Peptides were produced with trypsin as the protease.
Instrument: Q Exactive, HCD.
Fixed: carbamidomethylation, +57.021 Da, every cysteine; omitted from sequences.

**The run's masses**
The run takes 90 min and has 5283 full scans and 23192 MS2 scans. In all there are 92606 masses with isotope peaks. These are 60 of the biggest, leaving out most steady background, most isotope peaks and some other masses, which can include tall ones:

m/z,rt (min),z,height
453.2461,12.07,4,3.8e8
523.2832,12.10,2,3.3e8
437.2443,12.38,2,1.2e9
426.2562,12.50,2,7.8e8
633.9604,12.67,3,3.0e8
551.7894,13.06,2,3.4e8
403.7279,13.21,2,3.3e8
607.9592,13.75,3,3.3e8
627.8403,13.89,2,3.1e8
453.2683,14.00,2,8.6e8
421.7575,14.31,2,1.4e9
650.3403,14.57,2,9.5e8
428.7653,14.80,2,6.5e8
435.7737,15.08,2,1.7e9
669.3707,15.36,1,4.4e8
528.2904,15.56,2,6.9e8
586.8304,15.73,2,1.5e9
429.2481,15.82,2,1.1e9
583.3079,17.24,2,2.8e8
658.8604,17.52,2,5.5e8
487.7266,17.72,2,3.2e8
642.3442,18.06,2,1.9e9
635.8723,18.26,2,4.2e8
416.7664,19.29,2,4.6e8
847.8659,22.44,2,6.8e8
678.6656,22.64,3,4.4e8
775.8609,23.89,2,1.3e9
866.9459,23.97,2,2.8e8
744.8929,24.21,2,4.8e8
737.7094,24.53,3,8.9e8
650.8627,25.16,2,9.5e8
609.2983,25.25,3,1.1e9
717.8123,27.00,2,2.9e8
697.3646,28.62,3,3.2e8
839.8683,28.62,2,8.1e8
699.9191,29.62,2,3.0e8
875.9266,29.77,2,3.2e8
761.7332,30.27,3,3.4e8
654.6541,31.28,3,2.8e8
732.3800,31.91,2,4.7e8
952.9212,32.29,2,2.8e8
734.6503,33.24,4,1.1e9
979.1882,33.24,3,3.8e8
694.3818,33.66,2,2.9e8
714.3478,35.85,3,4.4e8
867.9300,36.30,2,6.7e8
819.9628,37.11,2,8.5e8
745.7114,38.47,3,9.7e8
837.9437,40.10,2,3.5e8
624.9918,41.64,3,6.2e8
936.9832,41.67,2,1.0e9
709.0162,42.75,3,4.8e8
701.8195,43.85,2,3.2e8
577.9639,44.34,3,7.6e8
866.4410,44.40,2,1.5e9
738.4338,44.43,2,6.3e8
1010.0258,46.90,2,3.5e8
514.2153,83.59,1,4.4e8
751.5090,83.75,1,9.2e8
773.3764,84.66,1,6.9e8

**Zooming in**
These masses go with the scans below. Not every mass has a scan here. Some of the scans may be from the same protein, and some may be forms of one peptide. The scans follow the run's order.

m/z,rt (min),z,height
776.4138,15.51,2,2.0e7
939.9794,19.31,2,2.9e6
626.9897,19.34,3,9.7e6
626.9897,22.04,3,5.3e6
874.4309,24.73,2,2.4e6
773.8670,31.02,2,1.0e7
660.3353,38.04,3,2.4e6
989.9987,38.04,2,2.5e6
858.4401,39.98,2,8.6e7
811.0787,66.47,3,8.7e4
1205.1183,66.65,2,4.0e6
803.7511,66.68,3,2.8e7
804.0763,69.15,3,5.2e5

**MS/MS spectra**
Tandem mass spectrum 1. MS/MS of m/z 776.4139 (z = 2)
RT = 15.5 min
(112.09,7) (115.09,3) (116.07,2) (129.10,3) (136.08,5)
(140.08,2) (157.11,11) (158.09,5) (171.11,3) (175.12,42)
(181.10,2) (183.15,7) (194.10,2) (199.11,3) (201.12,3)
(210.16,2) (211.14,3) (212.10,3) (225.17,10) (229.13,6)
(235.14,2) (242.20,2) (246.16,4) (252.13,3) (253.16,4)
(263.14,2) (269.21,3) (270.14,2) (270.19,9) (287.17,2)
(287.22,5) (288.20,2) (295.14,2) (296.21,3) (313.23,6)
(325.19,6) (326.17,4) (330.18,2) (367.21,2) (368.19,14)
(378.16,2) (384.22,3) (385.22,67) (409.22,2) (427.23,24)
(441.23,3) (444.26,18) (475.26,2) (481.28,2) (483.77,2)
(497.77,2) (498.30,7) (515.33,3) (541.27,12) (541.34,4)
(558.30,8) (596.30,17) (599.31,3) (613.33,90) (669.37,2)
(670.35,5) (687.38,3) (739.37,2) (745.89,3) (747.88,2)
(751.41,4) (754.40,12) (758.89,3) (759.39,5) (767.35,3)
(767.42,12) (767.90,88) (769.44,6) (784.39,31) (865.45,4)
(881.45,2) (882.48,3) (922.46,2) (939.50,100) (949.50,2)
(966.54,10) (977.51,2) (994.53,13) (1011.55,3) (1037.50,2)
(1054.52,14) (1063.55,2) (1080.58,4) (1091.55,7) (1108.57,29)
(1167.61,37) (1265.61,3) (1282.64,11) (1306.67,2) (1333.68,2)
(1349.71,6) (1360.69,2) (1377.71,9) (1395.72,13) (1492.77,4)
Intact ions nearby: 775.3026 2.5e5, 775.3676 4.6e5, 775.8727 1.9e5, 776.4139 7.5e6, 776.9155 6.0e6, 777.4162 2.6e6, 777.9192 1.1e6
Interpreted peaks: none made
Proposed sequence: no confident match

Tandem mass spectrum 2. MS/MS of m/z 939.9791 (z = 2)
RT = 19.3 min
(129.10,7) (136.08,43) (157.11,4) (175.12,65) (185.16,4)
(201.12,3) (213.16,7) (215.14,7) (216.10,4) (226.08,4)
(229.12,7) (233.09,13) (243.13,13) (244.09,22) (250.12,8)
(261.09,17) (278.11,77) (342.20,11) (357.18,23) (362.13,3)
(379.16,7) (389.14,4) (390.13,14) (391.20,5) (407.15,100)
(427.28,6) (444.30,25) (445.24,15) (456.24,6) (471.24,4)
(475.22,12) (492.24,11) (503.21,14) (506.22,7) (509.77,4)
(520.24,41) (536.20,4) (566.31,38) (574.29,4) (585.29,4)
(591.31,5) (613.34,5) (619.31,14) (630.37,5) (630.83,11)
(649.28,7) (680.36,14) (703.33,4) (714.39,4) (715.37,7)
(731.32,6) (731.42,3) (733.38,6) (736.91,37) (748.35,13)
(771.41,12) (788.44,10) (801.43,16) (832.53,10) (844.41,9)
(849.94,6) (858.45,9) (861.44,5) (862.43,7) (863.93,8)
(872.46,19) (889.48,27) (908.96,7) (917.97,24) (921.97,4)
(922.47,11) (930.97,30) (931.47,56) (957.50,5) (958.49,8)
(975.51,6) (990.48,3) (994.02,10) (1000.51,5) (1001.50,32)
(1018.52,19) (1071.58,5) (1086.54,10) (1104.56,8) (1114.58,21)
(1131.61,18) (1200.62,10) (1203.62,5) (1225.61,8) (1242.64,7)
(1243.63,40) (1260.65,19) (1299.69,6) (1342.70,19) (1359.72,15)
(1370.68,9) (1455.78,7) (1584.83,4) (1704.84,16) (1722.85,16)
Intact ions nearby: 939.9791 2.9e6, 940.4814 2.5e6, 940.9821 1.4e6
Interpreted peaks:
| m/z | ion |
|---|---|
| 175.12 | y1 |
| 444.30 | y3 |
| 630.37 | y5 |
| 788.44 | y7 |
| 889.48 | y8 |
| 445.24 | y8^2 |
| 1018.52 | y9 |
| 509.77 | y9^2 |
| 1131.61 | y10 |
| 566.31 | y10^2 |
| 1260.65 | y11 |
| 630.83 | y11^2 |
| 1359.72 | y12 |
| 680.36 | y12^2 |
| 736.91 | y13^2 |
| 801.43 | y14^2 |
| 858.45 | y15^2 |
| 278.11 | b2 |
| 407.15 | b3 |
| 520.24 | b4 |
| 619.31 | b5 |
| 748.35 | b6 |
| 861.44 | b7 |
| 990.48 | b8 |
| 1704.84 | b15 |
| 157.11 | y1-H2O |
| 427.28 | y3-NH3 |
| 613.34 | y5-NH3 |
| 771.41 | y7-NH3 |
| 872.46 | y8-NH3 |
| 1000.51 | y9-H2O |
| 1001.50 | y9-NH3 |
| 1114.58 | y10-NH3 |
| 1242.64 | y11-H2O |
| 1243.63 | y11-NH3 |
| 1342.70 | y12-NH3 |
| 1455.78 | y13-NH3 |
| 1584.83 | y14-NH3 |
| 849.94 | y15-NH3^2 |
| 261.09 | b2-NH3 |
| 389.14 | b3-H2O |
| 390.13 | b3-NH3 |
| 503.21 | b4-NH3 |
| 731.32 | b6-NH3 |
| 844.41 | b7-NH3 |
| 250.12 | a2 |
| 379.16 | a3 |
| 492.24 | a4 |
| 591.31 | a5 |
| 930.97 | precursor-H2O^2 |
| 931.47 | precursor-NH3^2 |
| 185.16 | int. LV-CO |
| 201.12 | int. VE-CO |
| 213.16 | int. LV |
| 215.14 | int. EL-CO |
| 216.10 | int. ASG |
| 226.08 | int. NE-H2O |
| 229.12 | int. VE |
| 243.13 | int. EL |
| 244.09 | int. NE |
| 342.20 | int. ELV |
| 357.18 | int. NEL |
| 456.24 | int. NELV |
| 471.24 | int. ELVE |
| 136.08 | immonium Y |
Proposed sequence: YNELVEIETASGEIRR (0.99)
Protein: V-type ATP synthase beta chain (atpB, F4LR49, Tepidanaerobacter acetatoxydans)

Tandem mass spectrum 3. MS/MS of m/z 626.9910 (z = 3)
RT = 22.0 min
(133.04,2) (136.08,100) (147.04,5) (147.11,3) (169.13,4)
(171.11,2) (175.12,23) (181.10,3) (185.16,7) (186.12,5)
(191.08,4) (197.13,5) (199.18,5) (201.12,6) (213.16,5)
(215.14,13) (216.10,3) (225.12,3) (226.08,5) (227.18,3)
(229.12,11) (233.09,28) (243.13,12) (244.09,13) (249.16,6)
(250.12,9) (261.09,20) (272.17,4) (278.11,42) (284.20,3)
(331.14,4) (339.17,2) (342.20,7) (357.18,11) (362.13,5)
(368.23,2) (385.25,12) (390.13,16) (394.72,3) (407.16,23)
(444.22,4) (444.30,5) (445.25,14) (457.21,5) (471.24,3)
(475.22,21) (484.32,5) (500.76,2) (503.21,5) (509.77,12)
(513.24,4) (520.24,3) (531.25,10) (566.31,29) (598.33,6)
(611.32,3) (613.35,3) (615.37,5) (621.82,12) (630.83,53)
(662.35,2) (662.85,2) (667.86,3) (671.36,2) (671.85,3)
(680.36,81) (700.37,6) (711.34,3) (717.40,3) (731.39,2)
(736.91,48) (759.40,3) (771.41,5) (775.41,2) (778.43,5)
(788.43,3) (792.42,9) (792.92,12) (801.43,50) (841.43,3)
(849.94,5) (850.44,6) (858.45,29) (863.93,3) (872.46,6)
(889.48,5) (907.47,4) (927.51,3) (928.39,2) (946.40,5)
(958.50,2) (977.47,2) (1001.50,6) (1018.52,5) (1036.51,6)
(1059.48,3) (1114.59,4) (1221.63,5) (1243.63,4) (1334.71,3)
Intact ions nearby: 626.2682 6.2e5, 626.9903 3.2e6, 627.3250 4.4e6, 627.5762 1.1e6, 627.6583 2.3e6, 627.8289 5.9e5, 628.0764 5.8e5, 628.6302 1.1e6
The same neutral mass as scan 2, in a different charge state, but 3 min later. Shared peaks include that scan's y9, y9^2, y10^2, y11^2, y12^2, y13^2, y14^2 and y15^2.
Interpreted peaks:
| m/z | ion |
|---|---|
| 175.12 | y1 |
| 444.30 | y3 |
| 717.40 | y6 |
| 788.43 | y7 |
| 394.72 | y7^2 |
| 889.48 | y8 |
| 445.25 | y8^2 |
| 1018.52 | y9 |
| 509.77 | y9^2 |
| 566.31 | y10^2 |
| 630.83 | y11^2 |
| 680.36 | y12^2 |
| 736.91 | y13^2 |
| 801.43 | y14^2 |
| 858.45 | y15^2 |
| 278.11 | b2 |
| 407.16 | b3 |
| 520.24 | b4 |
| 613.35 | y5-NH3 |
| 700.37 | y6-NH3 |
| 771.41 | y7-NH3 |
| 872.46 | y8-NH3 |
| 1001.50 | y9-NH3 |
| 500.76 | y9-H2O^2 |
| 1114.59 | y10-NH3 |
| 1243.63 | y11-NH3 |
| 621.82 | y11-H2O^2 |
| 671.36 | y12-H2O^2 |
| 671.85 | y12-NH3^2 |
| 792.42 | y14-H2O^2 |
| 849.94 | y15-NH3^2 |
| 261.09 | b2-NH3 |
| 390.13 | b3-NH3 |
| 503.21 | b4-NH3 |
| 250.12 | a2 |
| 185.16 | int. LV-CO |
| 201.12 | int. VE-CO |
| 213.16 | int. LV |
| 215.14 | int. EL-CO |
| 216.10 | int. ASG |
| 225.12 | int. EL-H2O |
| 226.08 | int. NE-H2O |
| 229.12 | int. VE |
| 243.13 | int. EL |
| 244.09 | int. NE |
| 339.17 | int. NEL-H2O |
| 342.20 | int. ELV |
| 357.18 | int. NEL |
| 471.24 | int. ELVE |
| 136.08 | immonium Y |
| 792.92 | y14-H2O^2 isotope |
| 850.44 | y15-NH3^2 isotope |
Proposed sequence: YNELVEIETASGEIRR (0.99)
Protein: V-type ATP synthase beta chain (atpB, F4LR49, Tepidanaerobacter acetatoxydans)

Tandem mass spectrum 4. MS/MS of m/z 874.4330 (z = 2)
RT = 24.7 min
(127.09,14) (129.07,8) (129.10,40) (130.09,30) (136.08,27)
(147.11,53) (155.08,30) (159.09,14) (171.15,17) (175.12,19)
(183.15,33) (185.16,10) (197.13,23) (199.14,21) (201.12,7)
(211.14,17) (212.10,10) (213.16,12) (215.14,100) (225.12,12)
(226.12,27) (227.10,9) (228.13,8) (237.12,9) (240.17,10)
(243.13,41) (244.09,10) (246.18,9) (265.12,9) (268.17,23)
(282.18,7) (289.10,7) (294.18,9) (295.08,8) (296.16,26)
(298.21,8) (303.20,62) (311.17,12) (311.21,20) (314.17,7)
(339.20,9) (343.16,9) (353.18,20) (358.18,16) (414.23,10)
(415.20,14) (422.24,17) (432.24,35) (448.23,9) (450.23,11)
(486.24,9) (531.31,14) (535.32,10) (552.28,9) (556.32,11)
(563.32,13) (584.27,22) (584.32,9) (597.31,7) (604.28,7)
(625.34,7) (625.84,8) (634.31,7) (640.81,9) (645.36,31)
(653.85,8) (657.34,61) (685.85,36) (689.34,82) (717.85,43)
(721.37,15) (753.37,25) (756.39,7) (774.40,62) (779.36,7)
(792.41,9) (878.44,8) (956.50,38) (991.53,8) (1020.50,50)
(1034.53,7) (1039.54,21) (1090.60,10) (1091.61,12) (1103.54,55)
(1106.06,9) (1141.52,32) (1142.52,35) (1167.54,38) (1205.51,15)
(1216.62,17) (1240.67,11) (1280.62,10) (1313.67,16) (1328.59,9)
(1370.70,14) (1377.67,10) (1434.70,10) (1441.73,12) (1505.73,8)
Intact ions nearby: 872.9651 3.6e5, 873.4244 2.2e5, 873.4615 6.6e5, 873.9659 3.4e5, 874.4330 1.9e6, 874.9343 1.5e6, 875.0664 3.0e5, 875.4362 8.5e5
Interpreted peaks:
| m/z | ion |
|---|---|
| 147.11 | y1 |
| 246.18 | y2 |
| 303.20 | y3 |
| 432.24 | y4 |
| 531.31 | y5 |
| 645.36 | y6 |
| 774.40 | y7 |
| 1020.50 | y9 |
| 1167.54 | y10 |
| 584.27 | y10^2 |
| 1280.62 | y11 |
| 640.81 | y11^2 |
| 1377.67 | y12 |
| 689.34 | y12^2 |
| 1434.70 | y13 |
| 717.85 | y13^2 |
| 1505.73 | y14 |
| 753.37 | y14^2 |
| 243.13 | b2 |
| 314.17 | b3 |
| 129.10 | y1-H2O |
| 130.09 | y1-NH3 |
| 414.23 | y4-H2O |
| 756.39 | y7-H2O |
| 956.50 | y9-CH4SO |
| 1103.54 | y10-CH4SO |
| 552.28 | y10-CH4SO^2 |
| 1216.62 | y11-CH4SO |
| 1313.67 | y12-CH4SO |
| 657.34 | y12-CH4SO^2 |
| 1370.70 | y13-CH4SO |
| 685.85 | y13-CH4SO^2 |
| 1441.73 | y14-CH4SO |
| 721.37 | y14-CH4SO^2 |
| 225.12 | b2-H2O |
| 296.16 | b3-H2O |
| 353.18 | b4-H2O |
| 450.23 | b5-H2O |
| 563.32 | b6-H2O |
| 215.14 | a2 |
| 127.09 | int. GP-CO |
| 129.07 | int. AG |
| 155.08 | int. GP |
| 183.15 | int. PL-CO |
| 211.14 | int. PL |
| 226.12 | int. AGP |
| 244.09 | int. EN |
| 268.17 | int. GPL |
| 295.08 | int. M[Oxidation]M[Oxidation] |
| 339.20 | int. IAGP |
| 343.16 | int. VEN |
| 358.18 | int. PLM[Oxidation] |
| 415.20 | int. GPLM[Oxidation] |
| 604.28 | int. PLM[Oxidation]M[Oxidation]V |
Proposed sequence: EIAGPLM[Oxidation]M[Oxidation]VENVEGVK (0.99)
Protein: V-type ATP synthase beta chain (atpB, F4LR49, Tepidanaerobacter acetatoxydans)

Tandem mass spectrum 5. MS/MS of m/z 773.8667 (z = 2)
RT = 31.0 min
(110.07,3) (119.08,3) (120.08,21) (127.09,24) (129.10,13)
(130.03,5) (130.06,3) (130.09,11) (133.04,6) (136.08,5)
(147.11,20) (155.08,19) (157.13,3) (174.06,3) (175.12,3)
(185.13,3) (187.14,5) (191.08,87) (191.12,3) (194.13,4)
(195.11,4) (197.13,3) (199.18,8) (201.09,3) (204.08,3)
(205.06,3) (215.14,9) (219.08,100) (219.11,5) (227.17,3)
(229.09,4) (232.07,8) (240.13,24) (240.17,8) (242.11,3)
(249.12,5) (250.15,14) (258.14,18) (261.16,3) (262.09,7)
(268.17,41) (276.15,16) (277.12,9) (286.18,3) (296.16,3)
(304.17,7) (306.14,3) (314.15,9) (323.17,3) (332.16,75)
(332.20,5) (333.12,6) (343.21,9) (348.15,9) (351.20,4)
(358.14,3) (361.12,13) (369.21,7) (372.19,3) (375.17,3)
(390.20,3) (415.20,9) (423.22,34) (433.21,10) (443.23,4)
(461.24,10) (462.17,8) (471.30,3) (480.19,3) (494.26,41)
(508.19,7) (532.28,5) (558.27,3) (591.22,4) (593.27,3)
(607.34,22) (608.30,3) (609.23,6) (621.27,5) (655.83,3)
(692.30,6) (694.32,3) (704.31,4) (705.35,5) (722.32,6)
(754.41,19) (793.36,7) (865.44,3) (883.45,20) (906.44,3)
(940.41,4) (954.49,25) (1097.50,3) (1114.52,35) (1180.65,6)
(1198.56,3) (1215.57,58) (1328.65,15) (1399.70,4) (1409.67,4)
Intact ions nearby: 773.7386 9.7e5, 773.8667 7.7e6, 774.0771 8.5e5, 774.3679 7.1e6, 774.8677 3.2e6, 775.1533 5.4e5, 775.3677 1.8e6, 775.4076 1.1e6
Interpreted peaks:
| m/z | ion |
|---|---|
| 147.11 | y1 |
| 276.15 | y2 |
| 423.22 | y3 |
| 494.26 | y4 |
| 607.34 | y5 |
| 754.41 | y6 |
| 883.45 | y7 |
| 954.49 | y8 |
| 1114.52 | y9 |
| 1215.57 | y10 |
| 1328.65 | y11 |
| 1399.70 | y12 |
| 219.08 | b2 |
| 332.16 | b3 |
| 433.21 | b4 |
| 129.10 | y1-H2O |
| 130.09 | y1-NH3 |
| 258.14 | y2-H2O |
| 865.44 | y7-H2O |
| 1097.50 | y9-NH3 |
| 655.83 | y11-H2O^2 |
| 155.08 | b2-CH4SO |
| 268.17 | b3-CH4SO |
| 314.15 | b3-H2O |
| 369.21 | b4-CH4SO |
| 415.20 | b4-H2O |
| 191.08 | a2 |
| 304.17 | a3 |
| 157.13 | int. AL-CO |
| 185.13 | int. AL |
| 187.14 | int. LT-CO |
| 191.12 | int. AF-CO |
| 197.13 | int. LT-H2O |
| 201.09 | int. AE |
| 204.08 | int. CA-CO |
| 215.14 | int. LT |
| 219.11 | int. AF |
| 232.07 | int. CA |
| 249.12 | int. EF-CO |
| 261.16 | int. FL |
| 262.09 | int. TC |
| 277.12 | int. EF |
| 286.18 | int. ALT |
| 332.20 | int. FLA |
| 333.12 | int. TCA |
| 348.15 | int. AEF |
| 361.12 | int. CAE |
| 372.19 | int. EFL-H2O |
| 375.17 | int. LTC |
| 390.20 | int. EFL |
| 461.24 | int. AEFL |
| 462.17 | int. TCAE |
| 508.19 | int. CAEF |
| 120.08 | immonium F |
| 133.04 | immonium C(cam) |
Proposed sequence: M[Oxidation]ALTCAEFLAFEK (0.99)
Protein: V-type ATP synthase beta chain (atpB, F4LR49, Tepidanaerobacter acetatoxydans)

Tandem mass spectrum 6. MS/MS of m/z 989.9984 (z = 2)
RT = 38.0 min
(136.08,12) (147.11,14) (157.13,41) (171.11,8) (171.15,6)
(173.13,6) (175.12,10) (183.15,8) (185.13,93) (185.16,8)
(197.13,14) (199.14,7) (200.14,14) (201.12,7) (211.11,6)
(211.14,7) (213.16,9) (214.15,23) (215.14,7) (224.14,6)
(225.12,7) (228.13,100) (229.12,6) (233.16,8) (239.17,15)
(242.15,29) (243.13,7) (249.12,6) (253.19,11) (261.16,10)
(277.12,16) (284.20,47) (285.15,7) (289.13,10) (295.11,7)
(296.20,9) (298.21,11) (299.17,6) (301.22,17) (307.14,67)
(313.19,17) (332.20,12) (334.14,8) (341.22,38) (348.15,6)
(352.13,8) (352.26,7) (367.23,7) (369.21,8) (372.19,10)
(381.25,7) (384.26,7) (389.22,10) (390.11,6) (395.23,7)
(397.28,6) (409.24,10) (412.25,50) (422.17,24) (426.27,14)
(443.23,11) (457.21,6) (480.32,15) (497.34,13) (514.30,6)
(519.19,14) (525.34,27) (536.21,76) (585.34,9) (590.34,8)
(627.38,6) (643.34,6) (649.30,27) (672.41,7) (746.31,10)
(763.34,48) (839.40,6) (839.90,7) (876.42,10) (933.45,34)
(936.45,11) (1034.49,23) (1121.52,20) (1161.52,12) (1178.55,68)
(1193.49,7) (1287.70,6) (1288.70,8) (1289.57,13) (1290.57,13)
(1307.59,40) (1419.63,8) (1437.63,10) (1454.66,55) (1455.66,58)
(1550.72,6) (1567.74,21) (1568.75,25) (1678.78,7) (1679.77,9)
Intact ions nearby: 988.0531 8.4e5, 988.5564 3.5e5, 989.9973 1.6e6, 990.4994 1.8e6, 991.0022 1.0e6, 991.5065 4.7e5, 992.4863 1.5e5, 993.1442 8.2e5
Interpreted peaks:
| m/z | ion |
|---|---|
| 147.11 | y1 |
| 307.14 | y2 |
| 422.17 | y3 |
| 536.21 | y4 |
| 649.30 | y5 |
| 763.34 | y6 |
| 876.42 | y7 |
| 933.45 | y8 |
| 1034.49 | y9 |
| 1121.52 | y10 |
| 1178.55 | y11 |
| 1307.59 | y12 |
| 1454.66 | y13 |
| 1567.74 | y14 |
| 185.13 | b2 |
| 284.20 | b3 |
| 412.25 | b4 |
| 525.34 | b5 |
| 672.41 | b6 |
| 289.13 | y2-H2O |
| 519.19 | y4-NH3 |
| 746.31 | y6-NH3 |
| 1161.52 | y11-NH3 |
| 1289.57 | y12-H2O |
| 1437.63 | y13-NH3 |
| 1550.72 | y14-NH3 |
| 1678.78 | y15-NH3 |
| 839.40 | y15-H2O^2 |
| 395.23 | b4-NH3 |
| 157.13 | a2 |
| 384.26 | a4 |
| 497.34 | a5 |
| 171.11 | int. GL |
| 185.16 | int. LV-CO |
| 200.14 | int. VQ-CO |
| 213.16 | int. LV |
| 214.15 | int. QL-CO |
| 228.13 | int. VQ |
| 233.16 | int. LF-CO |
| 242.15 | int. QL |
| 249.12 | int. FE-CO |
| 261.16 | int. LF |
| 277.12 | int. FE |
| 285.15 | int. GLN |
| 334.14 | int. FEG |
| 341.22 | int. LVQ |
| 389.22 | int. QLF |
| 390.11 | int. NDC |
| 457.21 | int. NIND |
| 839.90 | y15-H2O^2 isotope |
| 1290.57 | y12-H2O isotope |
| 1455.66 | y13 isotope |
| 1568.75 | y14 isotope |
| 1679.77 | y15-NH3 isotope |
Proposed sequence: ALVQLFEGSTGLNINDCK (0.99)
Protein: V-type ATP synthase beta chain (atpB, F4LR49, Tepidanaerobacter acetatoxydans)

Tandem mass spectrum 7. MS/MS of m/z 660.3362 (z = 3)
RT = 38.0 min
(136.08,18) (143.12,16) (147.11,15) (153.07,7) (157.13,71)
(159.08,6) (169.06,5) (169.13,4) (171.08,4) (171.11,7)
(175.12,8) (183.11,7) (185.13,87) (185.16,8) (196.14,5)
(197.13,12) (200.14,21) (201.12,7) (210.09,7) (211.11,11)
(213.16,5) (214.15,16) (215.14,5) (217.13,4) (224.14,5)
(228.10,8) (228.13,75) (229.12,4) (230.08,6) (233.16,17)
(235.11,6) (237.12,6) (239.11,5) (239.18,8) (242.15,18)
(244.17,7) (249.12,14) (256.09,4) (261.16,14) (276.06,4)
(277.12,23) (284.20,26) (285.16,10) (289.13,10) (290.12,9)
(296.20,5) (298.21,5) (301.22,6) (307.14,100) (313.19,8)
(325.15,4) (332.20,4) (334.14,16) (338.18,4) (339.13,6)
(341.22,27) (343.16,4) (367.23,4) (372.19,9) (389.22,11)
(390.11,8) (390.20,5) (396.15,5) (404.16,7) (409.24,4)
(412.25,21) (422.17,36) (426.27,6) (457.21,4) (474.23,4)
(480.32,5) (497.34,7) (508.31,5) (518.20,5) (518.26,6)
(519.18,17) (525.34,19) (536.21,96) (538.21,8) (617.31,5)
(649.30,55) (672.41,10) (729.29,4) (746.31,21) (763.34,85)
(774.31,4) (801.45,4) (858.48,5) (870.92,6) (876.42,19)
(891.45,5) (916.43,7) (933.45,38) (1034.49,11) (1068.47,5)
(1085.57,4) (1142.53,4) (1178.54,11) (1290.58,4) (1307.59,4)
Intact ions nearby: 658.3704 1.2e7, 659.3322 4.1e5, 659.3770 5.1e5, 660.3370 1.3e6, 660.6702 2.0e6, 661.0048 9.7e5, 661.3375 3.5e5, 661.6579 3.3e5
The same neutral mass as scan 6, in a different charge state and at about the same time. Shared peaks include scan 6's y4, y5, y6, y7, y8, y9, y11 and y12.
Interpreted peaks:
| m/z | ion |
|---|---|
| 147.11 | y1 |
| 307.14 | y2 |
| 422.17 | y3 |
| 536.21 | y4 |
| 649.30 | y5 |
| 325.15 | y5^2 |
| 763.34 | y6 |
| 876.42 | y7 |
| 933.45 | y8 |
| 1034.49 | y9 |
| 1178.54 | y11 |
| 1307.59 | y12 |
| 185.13 | b2 |
| 284.20 | b3 |
| 412.25 | b4 |
| 525.34 | b5 |
| 672.41 | b6 |
| 801.45 | b7 |
| 289.13 | y2-H2O |
| 290.12 | y2-NH3 |
| 404.16 | y3-H2O |
| 518.20 | y4-H2O |
| 519.18 | y4-NH3 |
| 746.31 | y6-NH3 |
| 916.43 | y8-NH3 |
| 508.31 | b5-NH3 |
| 1085.57 | b11-H2O |
| 157.13 | a2 |
| 497.34 | a5 |
| 143.12 | int. GL-CO |
| 159.08 | int. TG |
| 171.11 | int. GL |
| 185.16 | int. LV-CO |
| 200.14 | int. VQ-CO |
| 213.16 | int. LV |
| 214.15 | int. QL-CO |
| 228.13 | int. VQ |
| 230.08 | int. ND |
| 233.16 | int. LF-CO |
| 242.15 | int. QL |
| 249.12 | int. FE-CO |
| 261.16 | int. LF |
| 276.06 | int. DC |
| 277.12 | int. FE |
| 285.16 | int. GLN |
| 334.14 | int. FEG |
| 341.22 | int. LVQ |
| 343.16 | int. IND |
| 372.19 | int. LFE-H2O |
| 389.22 | int. QLF |
| 390.11 | int. NDC |
| 390.20 | int. LFE |
| 457.21 | int. NIND |
| 518.26 | int. QLFE |
Proposed sequence: ALVQLFEGSTGLNINDCK (0.99)
Protein: V-type ATP synthase beta chain (atpB, F4LR49, Tepidanaerobacter acetatoxydans)

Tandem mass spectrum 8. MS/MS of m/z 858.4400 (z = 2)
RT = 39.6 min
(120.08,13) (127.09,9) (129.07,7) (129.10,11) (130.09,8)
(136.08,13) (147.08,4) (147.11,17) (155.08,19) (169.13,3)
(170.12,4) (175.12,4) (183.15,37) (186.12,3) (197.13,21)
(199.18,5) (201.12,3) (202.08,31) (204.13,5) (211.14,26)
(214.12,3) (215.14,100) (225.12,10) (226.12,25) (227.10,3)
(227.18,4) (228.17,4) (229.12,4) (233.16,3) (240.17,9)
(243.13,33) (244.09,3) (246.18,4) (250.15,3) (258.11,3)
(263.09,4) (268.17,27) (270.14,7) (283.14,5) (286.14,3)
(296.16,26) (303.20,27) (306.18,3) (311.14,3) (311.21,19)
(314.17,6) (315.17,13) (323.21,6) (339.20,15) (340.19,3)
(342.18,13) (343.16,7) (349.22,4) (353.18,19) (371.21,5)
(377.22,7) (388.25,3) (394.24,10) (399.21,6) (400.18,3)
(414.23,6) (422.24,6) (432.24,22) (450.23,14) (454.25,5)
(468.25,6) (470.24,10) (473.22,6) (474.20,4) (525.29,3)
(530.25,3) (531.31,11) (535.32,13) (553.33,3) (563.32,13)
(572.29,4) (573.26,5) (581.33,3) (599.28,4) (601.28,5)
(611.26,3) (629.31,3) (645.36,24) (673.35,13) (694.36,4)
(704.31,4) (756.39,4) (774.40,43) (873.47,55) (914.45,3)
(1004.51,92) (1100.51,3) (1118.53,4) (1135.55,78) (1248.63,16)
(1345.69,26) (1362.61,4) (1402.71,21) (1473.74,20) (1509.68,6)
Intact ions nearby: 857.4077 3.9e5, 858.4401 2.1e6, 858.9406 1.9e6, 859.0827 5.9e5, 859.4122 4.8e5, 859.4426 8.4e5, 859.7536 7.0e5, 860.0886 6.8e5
Relative to scan 4, this peptide measures about 31.99 Da lighter. Recurring here: scan 4's b3, y1, y2, y3, y4, y5, y6 and y7. Shifted by that mass, divided by the ion's charge: scan 4's y10 to 1135.55, y11 to 1248.63, y12 to 1345.69, y12^2 to 673.35, y13 to 1402.71.
Interpreted peaks:
| m/z | ion |
|---|---|
| 147.11 | y1 |
| 246.18 | y2 |
| 303.20 | y3 |
| 432.24 | y4 |
| 531.31 | y5 |
| 645.36 | y6 |
| 774.40 | y7 |
| 873.47 | y8 |
| 1004.51 | y9 |
| 1135.55 | y10 |
| 1248.63 | y11 |
| 1345.69 | y12 |
| 673.35 | y12^2 |
| 1402.71 | y13 |
| 1473.74 | y14 |
| 243.13 | b2 |
| 314.17 | b3 |
| 468.25 | b5 |
| 581.33 | b6 |
| 129.10 | y1-H2O |
| 130.09 | y1-NH3 |
| 228.17 | y2-H2O |
| 414.23 | y4-H2O |
| 756.39 | y7-H2O |
| 225.12 | b2-H2O |
| 296.16 | b3-H2O |
| 353.18 | b4-H2O |
| 450.23 | b5-H2O |
| 563.32 | b6-H2O |
| 694.36 | b7-H2O |
| 215.14 | a2 |
| 553.33 | a6 |
| 127.09 | int. GP-CO |
| 129.07 | int. AG |
| 155.08 | int. GP |
| 183.15 | int. PL-CO |
| 186.12 | int. NV-CO |
| 201.12 | int. VE-CO |
| 211.14 | int. PL |
| 214.12 | int. NV |
| 226.12 | int. AGP |
| 229.12 | int. VE |
| 244.09 | int. EN |
| 263.09 | int. MM |
| 268.17 | int. GPL |
| 286.14 | int. VEG |
| 339.20 | int. IAGP |
| 342.18 | int. PLM |
| 343.16 | int. VEN |
| 399.21 | int. GPLM |
| 400.18 | int. NVEG |
| 473.22 | int. PLMM |
| 474.20 | int. MVEN |
| 572.29 | int. PLMMV |
Proposed sequence: EIAGPLMMVENVEGVK (0.99)
Protein: V-type ATP synthase beta chain (atpB, F4LR49, Tepidanaerobacter acetatoxydans)

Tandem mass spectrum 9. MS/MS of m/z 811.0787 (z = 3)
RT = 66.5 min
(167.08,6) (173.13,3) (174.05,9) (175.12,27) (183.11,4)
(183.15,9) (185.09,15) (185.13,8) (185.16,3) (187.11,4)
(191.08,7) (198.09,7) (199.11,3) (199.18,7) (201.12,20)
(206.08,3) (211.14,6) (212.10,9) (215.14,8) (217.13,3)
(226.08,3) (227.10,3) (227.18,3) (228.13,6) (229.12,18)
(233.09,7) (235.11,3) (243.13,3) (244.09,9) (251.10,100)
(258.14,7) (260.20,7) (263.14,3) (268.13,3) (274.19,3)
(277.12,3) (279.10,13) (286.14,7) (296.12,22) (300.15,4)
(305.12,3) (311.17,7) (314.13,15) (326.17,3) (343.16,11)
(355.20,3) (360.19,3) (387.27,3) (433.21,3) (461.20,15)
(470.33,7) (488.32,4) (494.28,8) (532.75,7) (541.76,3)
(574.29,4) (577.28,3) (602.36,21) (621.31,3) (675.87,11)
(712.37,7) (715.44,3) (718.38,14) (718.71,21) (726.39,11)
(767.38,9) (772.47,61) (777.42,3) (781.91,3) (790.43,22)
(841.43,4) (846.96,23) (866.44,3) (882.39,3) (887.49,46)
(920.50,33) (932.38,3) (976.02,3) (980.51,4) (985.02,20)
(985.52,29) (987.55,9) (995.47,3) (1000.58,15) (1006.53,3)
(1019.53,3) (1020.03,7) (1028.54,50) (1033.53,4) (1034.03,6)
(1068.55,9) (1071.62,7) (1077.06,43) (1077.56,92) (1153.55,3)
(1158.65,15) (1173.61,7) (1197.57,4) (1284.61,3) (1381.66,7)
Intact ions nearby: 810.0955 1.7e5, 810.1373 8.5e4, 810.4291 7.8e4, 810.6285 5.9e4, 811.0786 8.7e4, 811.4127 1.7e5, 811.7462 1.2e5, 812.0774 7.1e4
Interpreted peaks: none made
Proposed sequence: no peptide assigned

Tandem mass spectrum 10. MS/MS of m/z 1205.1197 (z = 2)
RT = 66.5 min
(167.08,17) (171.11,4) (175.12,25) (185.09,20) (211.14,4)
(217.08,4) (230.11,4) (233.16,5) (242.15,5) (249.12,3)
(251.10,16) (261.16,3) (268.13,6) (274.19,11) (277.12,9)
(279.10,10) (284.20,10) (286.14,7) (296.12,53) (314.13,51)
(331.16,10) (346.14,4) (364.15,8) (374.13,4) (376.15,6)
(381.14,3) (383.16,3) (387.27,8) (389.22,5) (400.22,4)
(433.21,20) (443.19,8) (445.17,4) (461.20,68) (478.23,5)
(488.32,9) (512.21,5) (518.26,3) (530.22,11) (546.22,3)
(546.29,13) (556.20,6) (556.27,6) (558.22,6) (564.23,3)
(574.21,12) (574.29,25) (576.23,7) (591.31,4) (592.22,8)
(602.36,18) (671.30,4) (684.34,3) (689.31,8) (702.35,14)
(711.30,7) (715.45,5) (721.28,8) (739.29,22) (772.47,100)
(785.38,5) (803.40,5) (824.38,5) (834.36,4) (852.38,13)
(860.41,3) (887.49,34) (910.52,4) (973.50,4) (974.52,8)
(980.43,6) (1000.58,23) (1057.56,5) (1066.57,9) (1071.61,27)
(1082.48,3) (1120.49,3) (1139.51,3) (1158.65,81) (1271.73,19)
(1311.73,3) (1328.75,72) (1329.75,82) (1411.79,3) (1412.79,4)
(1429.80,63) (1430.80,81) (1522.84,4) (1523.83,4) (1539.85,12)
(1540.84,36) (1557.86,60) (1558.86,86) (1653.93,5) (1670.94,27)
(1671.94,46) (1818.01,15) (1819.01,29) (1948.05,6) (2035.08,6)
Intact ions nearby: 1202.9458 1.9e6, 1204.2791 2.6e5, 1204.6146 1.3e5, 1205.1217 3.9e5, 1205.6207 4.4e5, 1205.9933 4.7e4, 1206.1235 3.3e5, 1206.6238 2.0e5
Interpreted peaks:
| m/z | ion |
|---|---|
| 175.12 | y1 |
| 274.19 | y2 |
| 387.27 | y3 |
| 488.32 | y4 |
| 602.36 | y5 |
| 715.45 | y6 |
| 772.47 | y7 |
| 887.49 | y8 |
| 1000.58 | y9 |
| 1071.61 | y10 |
| 1158.65 | y11 |
| 1271.73 | y12 |
| 1328.75 | y13 |
| 1429.80 | y14 |
| 1557.86 | y15 |
| 1670.94 | y16 |
| 1818.01 | y17 |
| 279.10 | b2 |
| 376.15 | b3 |
| 592.22 | b5 |
| 739.29 | b6 |
| 852.38 | b7 |
| 980.43 | b8 |
| 1311.73 | y13-NH3 |
| 1411.79 | y14-H2O |
| 1539.85 | y15-H2O |
| 1540.84 | y15-NH3 |
| 1653.93 | y16-NH3 |
| 1057.56 | y20-NH3^2 |
| 445.17 | b4-H2O |
| 574.21 | b5-H2O |
| 721.28 | b6-H2O |
| 834.36 | b7-H2O |
| 1120.49 | b10-H2O |
| 251.10 | a2 |
| 564.23 | a5 |
| 711.30 | a6 |
| 824.38 | a7 |
| 167.08 | int. PS-H2O |
| 171.11 | int. GI |
| 185.09 | int. PS |
| 217.08 | int. SE |
| 230.11 | int. QT |
| 233.16 | int. FI-CO |
| 242.15 | int. IQ |
| 249.12 | int. EF-CO |
| 261.16 | int. FI |
| 277.12 | int. EF |
| 286.14 | int. IDG |
| 296.12 | int. PSE-H2O |
| 314.13 | int. PSE |
| 346.14 | int. SEF-H2O |
| 364.15 | int. SEF |
| 389.22 | int. FIQ |
| 400.22 | int. IQTG |
| 461.20 | int. PSEF |
| 518.26 | int. EFIQ |
| 574.29 | int. PSEFI |
| 702.35 | int. PSEFIQ |
| 1329.75 | y13 isotope |
| 1412.79 | y14-H2O isotope |
| 1430.80 | y14 isotope |
| 1558.86 | y15 isotope |
| 1671.94 | y16 isotope |
| 1819.01 | y17 isotope |
Proposed sequence: DYPSEFIQTGISAIDGLNTLVR (0.99)
Protein: V-type ATP synthase beta chain (atpB, F4LR49, Tepidanaerobacter acetatoxydans)

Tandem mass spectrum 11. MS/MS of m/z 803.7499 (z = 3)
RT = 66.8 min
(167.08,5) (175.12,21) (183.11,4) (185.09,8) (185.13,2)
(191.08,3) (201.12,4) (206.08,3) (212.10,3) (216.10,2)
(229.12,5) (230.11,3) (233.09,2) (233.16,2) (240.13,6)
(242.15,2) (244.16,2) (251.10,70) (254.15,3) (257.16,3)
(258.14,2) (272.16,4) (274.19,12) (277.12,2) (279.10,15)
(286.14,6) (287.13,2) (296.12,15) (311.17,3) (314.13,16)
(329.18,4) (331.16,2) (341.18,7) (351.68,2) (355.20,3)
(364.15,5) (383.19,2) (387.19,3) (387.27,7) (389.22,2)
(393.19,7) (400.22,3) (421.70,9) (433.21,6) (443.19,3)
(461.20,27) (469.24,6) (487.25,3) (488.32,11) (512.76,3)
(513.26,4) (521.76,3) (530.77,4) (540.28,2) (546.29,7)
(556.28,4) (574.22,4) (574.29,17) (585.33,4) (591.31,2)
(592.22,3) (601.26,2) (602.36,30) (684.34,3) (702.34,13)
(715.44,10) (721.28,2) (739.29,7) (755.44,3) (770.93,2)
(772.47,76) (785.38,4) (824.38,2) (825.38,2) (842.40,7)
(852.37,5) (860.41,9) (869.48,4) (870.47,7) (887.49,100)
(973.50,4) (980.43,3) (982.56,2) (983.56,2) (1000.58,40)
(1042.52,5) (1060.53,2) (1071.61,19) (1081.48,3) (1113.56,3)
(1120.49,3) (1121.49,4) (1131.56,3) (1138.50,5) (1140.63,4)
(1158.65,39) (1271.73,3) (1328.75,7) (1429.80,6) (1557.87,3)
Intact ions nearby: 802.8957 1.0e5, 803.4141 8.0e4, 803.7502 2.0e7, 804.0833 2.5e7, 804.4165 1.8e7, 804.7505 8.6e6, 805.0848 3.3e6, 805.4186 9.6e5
The same neutral mass as scan 10, at another charge and at about the same time. Shared peaks include that scan's y7, y8, y9, y10, y11, y12, y13 and y14.
Interpreted peaks:
| m/z | ion |
|---|---|
| 175.12 | y1 |
| 274.19 | y2 |
| 387.27 | y3 |
| 488.32 | y4 |
| 602.36 | y5 |
| 715.44 | y6 |
| 772.47 | y7 |
| 887.49 | y8 |
| 1000.58 | y9 |
| 1071.61 | y10 |
| 1158.65 | y11 |
| 1271.73 | y12 |
| 1328.75 | y13 |
| 1429.80 | y14 |
| 279.10 | b2 |
| 592.22 | b5 |
| 739.29 | b6 |
| 852.37 | b7 |
| 980.43 | b8 |
| 1081.48 | b9 |
| 1138.50 | b10 |
| 257.16 | y2-NH3 |
| 585.33 | y5-NH3 |
| 755.44 | y7-NH3 |
| 869.48 | y8-H2O |
| 870.47 | y8-NH3 |
| 982.56 | y9-H2O |
| 983.56 | y9-NH3 |
| 1140.63 | y11-H2O |
| 574.22 | b5-H2O |
| 721.28 | b6-H2O |
| 1120.49 | b10-H2O |
| 251.10 | a2 |
| 824.38 | a7 |
| 167.08 | int. PS-H2O |
| 183.11 | int. IS-H2O |
| 185.09 | int. PS |
| 185.13 | int. AI |
| 201.12 | int. IS |
| 212.10 | int. QT-H2O |
| 216.10 | int. NT |
| 229.12 | int. ID |
| 230.11 | int. QT |
| 240.13 | int. GIS-H2O |
| 242.15 | int. IQ |
| 254.15 | int. TGI-H2O |
| 258.14 | int. GIS |
| 272.16 | int. TGI |
| 277.12 | int. EF |
| 286.14 | int. IDG |
| 287.13 | int. QTG |
| 296.12 | int. PSE-H2O |
| 311.17 | int. LNT-H2O |
| 314.13 | int. PSE |
| 329.18 | int. LNT |
| 364.15 | int. SEF |
| 387.19 | int. SAID |
| 389.22 | int. FIQ |
| 400.22 | int. IQTG |
| 461.20 | int. PSEF |
| 574.29 | int. PSEFI |
| 702.34 | int. PSEFIQ |
| 1121.49 | b10-H2O isotope |
Proposed sequence: DYPSEFIQTGISAIDGLNTLVR (0.99)
Protein: V-type ATP synthase beta chain (atpB, F4LR49, Tepidanaerobacter acetatoxydans)

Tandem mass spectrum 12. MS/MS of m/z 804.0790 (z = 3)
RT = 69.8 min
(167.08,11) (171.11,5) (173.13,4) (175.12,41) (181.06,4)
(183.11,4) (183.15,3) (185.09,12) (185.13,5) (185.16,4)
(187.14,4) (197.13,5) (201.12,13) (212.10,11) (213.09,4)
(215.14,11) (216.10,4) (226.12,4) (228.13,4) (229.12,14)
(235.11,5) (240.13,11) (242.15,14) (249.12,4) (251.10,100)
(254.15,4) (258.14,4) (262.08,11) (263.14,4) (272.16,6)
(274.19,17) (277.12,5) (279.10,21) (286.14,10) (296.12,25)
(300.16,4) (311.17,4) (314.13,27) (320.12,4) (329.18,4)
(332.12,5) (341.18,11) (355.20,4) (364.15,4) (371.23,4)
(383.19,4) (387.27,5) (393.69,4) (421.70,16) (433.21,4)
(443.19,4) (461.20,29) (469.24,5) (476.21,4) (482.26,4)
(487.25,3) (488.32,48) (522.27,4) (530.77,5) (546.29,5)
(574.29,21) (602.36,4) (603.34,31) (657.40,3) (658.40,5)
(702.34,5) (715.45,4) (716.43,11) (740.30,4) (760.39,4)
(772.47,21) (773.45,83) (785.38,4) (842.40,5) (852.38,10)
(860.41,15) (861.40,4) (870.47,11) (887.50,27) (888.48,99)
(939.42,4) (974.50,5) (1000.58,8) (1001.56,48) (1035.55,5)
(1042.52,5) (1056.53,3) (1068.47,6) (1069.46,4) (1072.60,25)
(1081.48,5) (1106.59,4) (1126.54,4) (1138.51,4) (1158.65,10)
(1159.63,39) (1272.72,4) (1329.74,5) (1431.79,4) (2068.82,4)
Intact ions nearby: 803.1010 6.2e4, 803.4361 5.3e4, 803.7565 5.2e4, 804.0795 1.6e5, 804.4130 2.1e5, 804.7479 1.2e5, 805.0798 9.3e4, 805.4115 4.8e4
Relative to scan 11, this peptide measures about 0.99 Da heavier. The peaks in common include that scan's b2, b7, b9, b10, y1, y2, y3 and y4. Moved by the same mass: scan 11's y5 to 603.34, y6 to 716.43, y7 to 773.45, y8 to 888.48, y9 to 1001.56.
Interpreted peaks:
| m/z | ion |
|---|---|
| 175.12 | y1 |
| 274.19 | y2 |
| 387.27 | y3 |
| 488.32 | y4 |
| 603.34 | y5 |
| 716.43 | y6 |
| 773.45 | y7 |
| 888.48 | y8 |
| 1001.56 | y9 |
| 1072.60 | y10 |
| 1159.63 | y11 |
| 1272.72 | y12 |
| 1329.74 | y13 |
| 279.10 | b2 |
| 852.38 | b7 |
| 1081.48 | b9 |
| 1138.51 | b10 |
| 870.47 | y8-H2O |
| 251.10 | a2 |
| 167.08 | int. PS-H2O |
| 171.11 | int. GI |
| 173.13 | int. IS-CO |
| 183.11 | int. IS-H2O |
| 185.09 | int. PS |
| 185.13 | int. AI |
| 187.14 | int. TL-CO |
| 197.13 | int. TL-H2O |
| 201.12 | int. IS |
| 215.14 | int. TL |
| 229.12 | int. ID |
| 240.13 | int. GIS-H2O |
| 242.15 | int. IQ |
| 249.12 | int. EF-CO |
| 254.15 | int. TGI-H2O |
| 258.14 | int. GIS |
| 272.16 | int. TGI |
| 277.12 | int. EF |
| 286.14 | int. IDG |
| 296.12 | int. PSE-H2O |
| 300.16 | int. AID |
| 314.13 | int. PSE |
| 329.18 | int. GISA |
| 364.15 | int. SEF |
| 461.20 | int. PSEF |
| 574.29 | int. PSEFI |
| 702.34 | int. PSEFIQ |
Proposed sequence: DYPSEFIQTGISAIDGLN[Deamidated]TLVR (0.99)
Protein: V-type ATP synthase beta chain (atpB, F4LR49, Tepidanaerobacter acetatoxydans)

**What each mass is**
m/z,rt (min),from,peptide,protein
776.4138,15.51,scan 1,unlabelled,-
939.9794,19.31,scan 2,YNELVEIETASGEIRR,atpB
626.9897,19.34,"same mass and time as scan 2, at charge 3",YNELVEIETASGEIRR,atpB
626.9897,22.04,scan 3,YNELVEIETASGEIRR,atpB
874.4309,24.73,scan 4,EIAGPLM[Oxidation]M[Oxidation]VENVEGVK,atpB
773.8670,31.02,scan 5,M[Oxidation]ALTCAEFLAFEK,atpB
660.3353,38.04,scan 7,ALVQLFEGSTGLNINDCK,atpB
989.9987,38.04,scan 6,ALVQLFEGSTGLNINDCK,atpB
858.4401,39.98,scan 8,EIAGPLMMVENVEGVK,atpB
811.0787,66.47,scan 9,unlabelled,-
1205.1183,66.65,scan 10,DYPSEFIQTGISAIDGLNTLVR,atpB
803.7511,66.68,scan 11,DYPSEFIQTGISAIDGLNTLVR,atpB
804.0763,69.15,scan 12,DYPSEFIQTGISAIDGLN[Deamidated]TLVR,atpB

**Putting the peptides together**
- Scans 2, 3, 4, 5, 6, 7, 8, 10, 11 and 12: 5 peptides of V-type ATP synthase beta chain (atpB, F4LR49, Tepidanaerobacter acetatoxydans). These scans cover residues 10-41, 52-69, 122-143 and 227-239 of its 460 residues.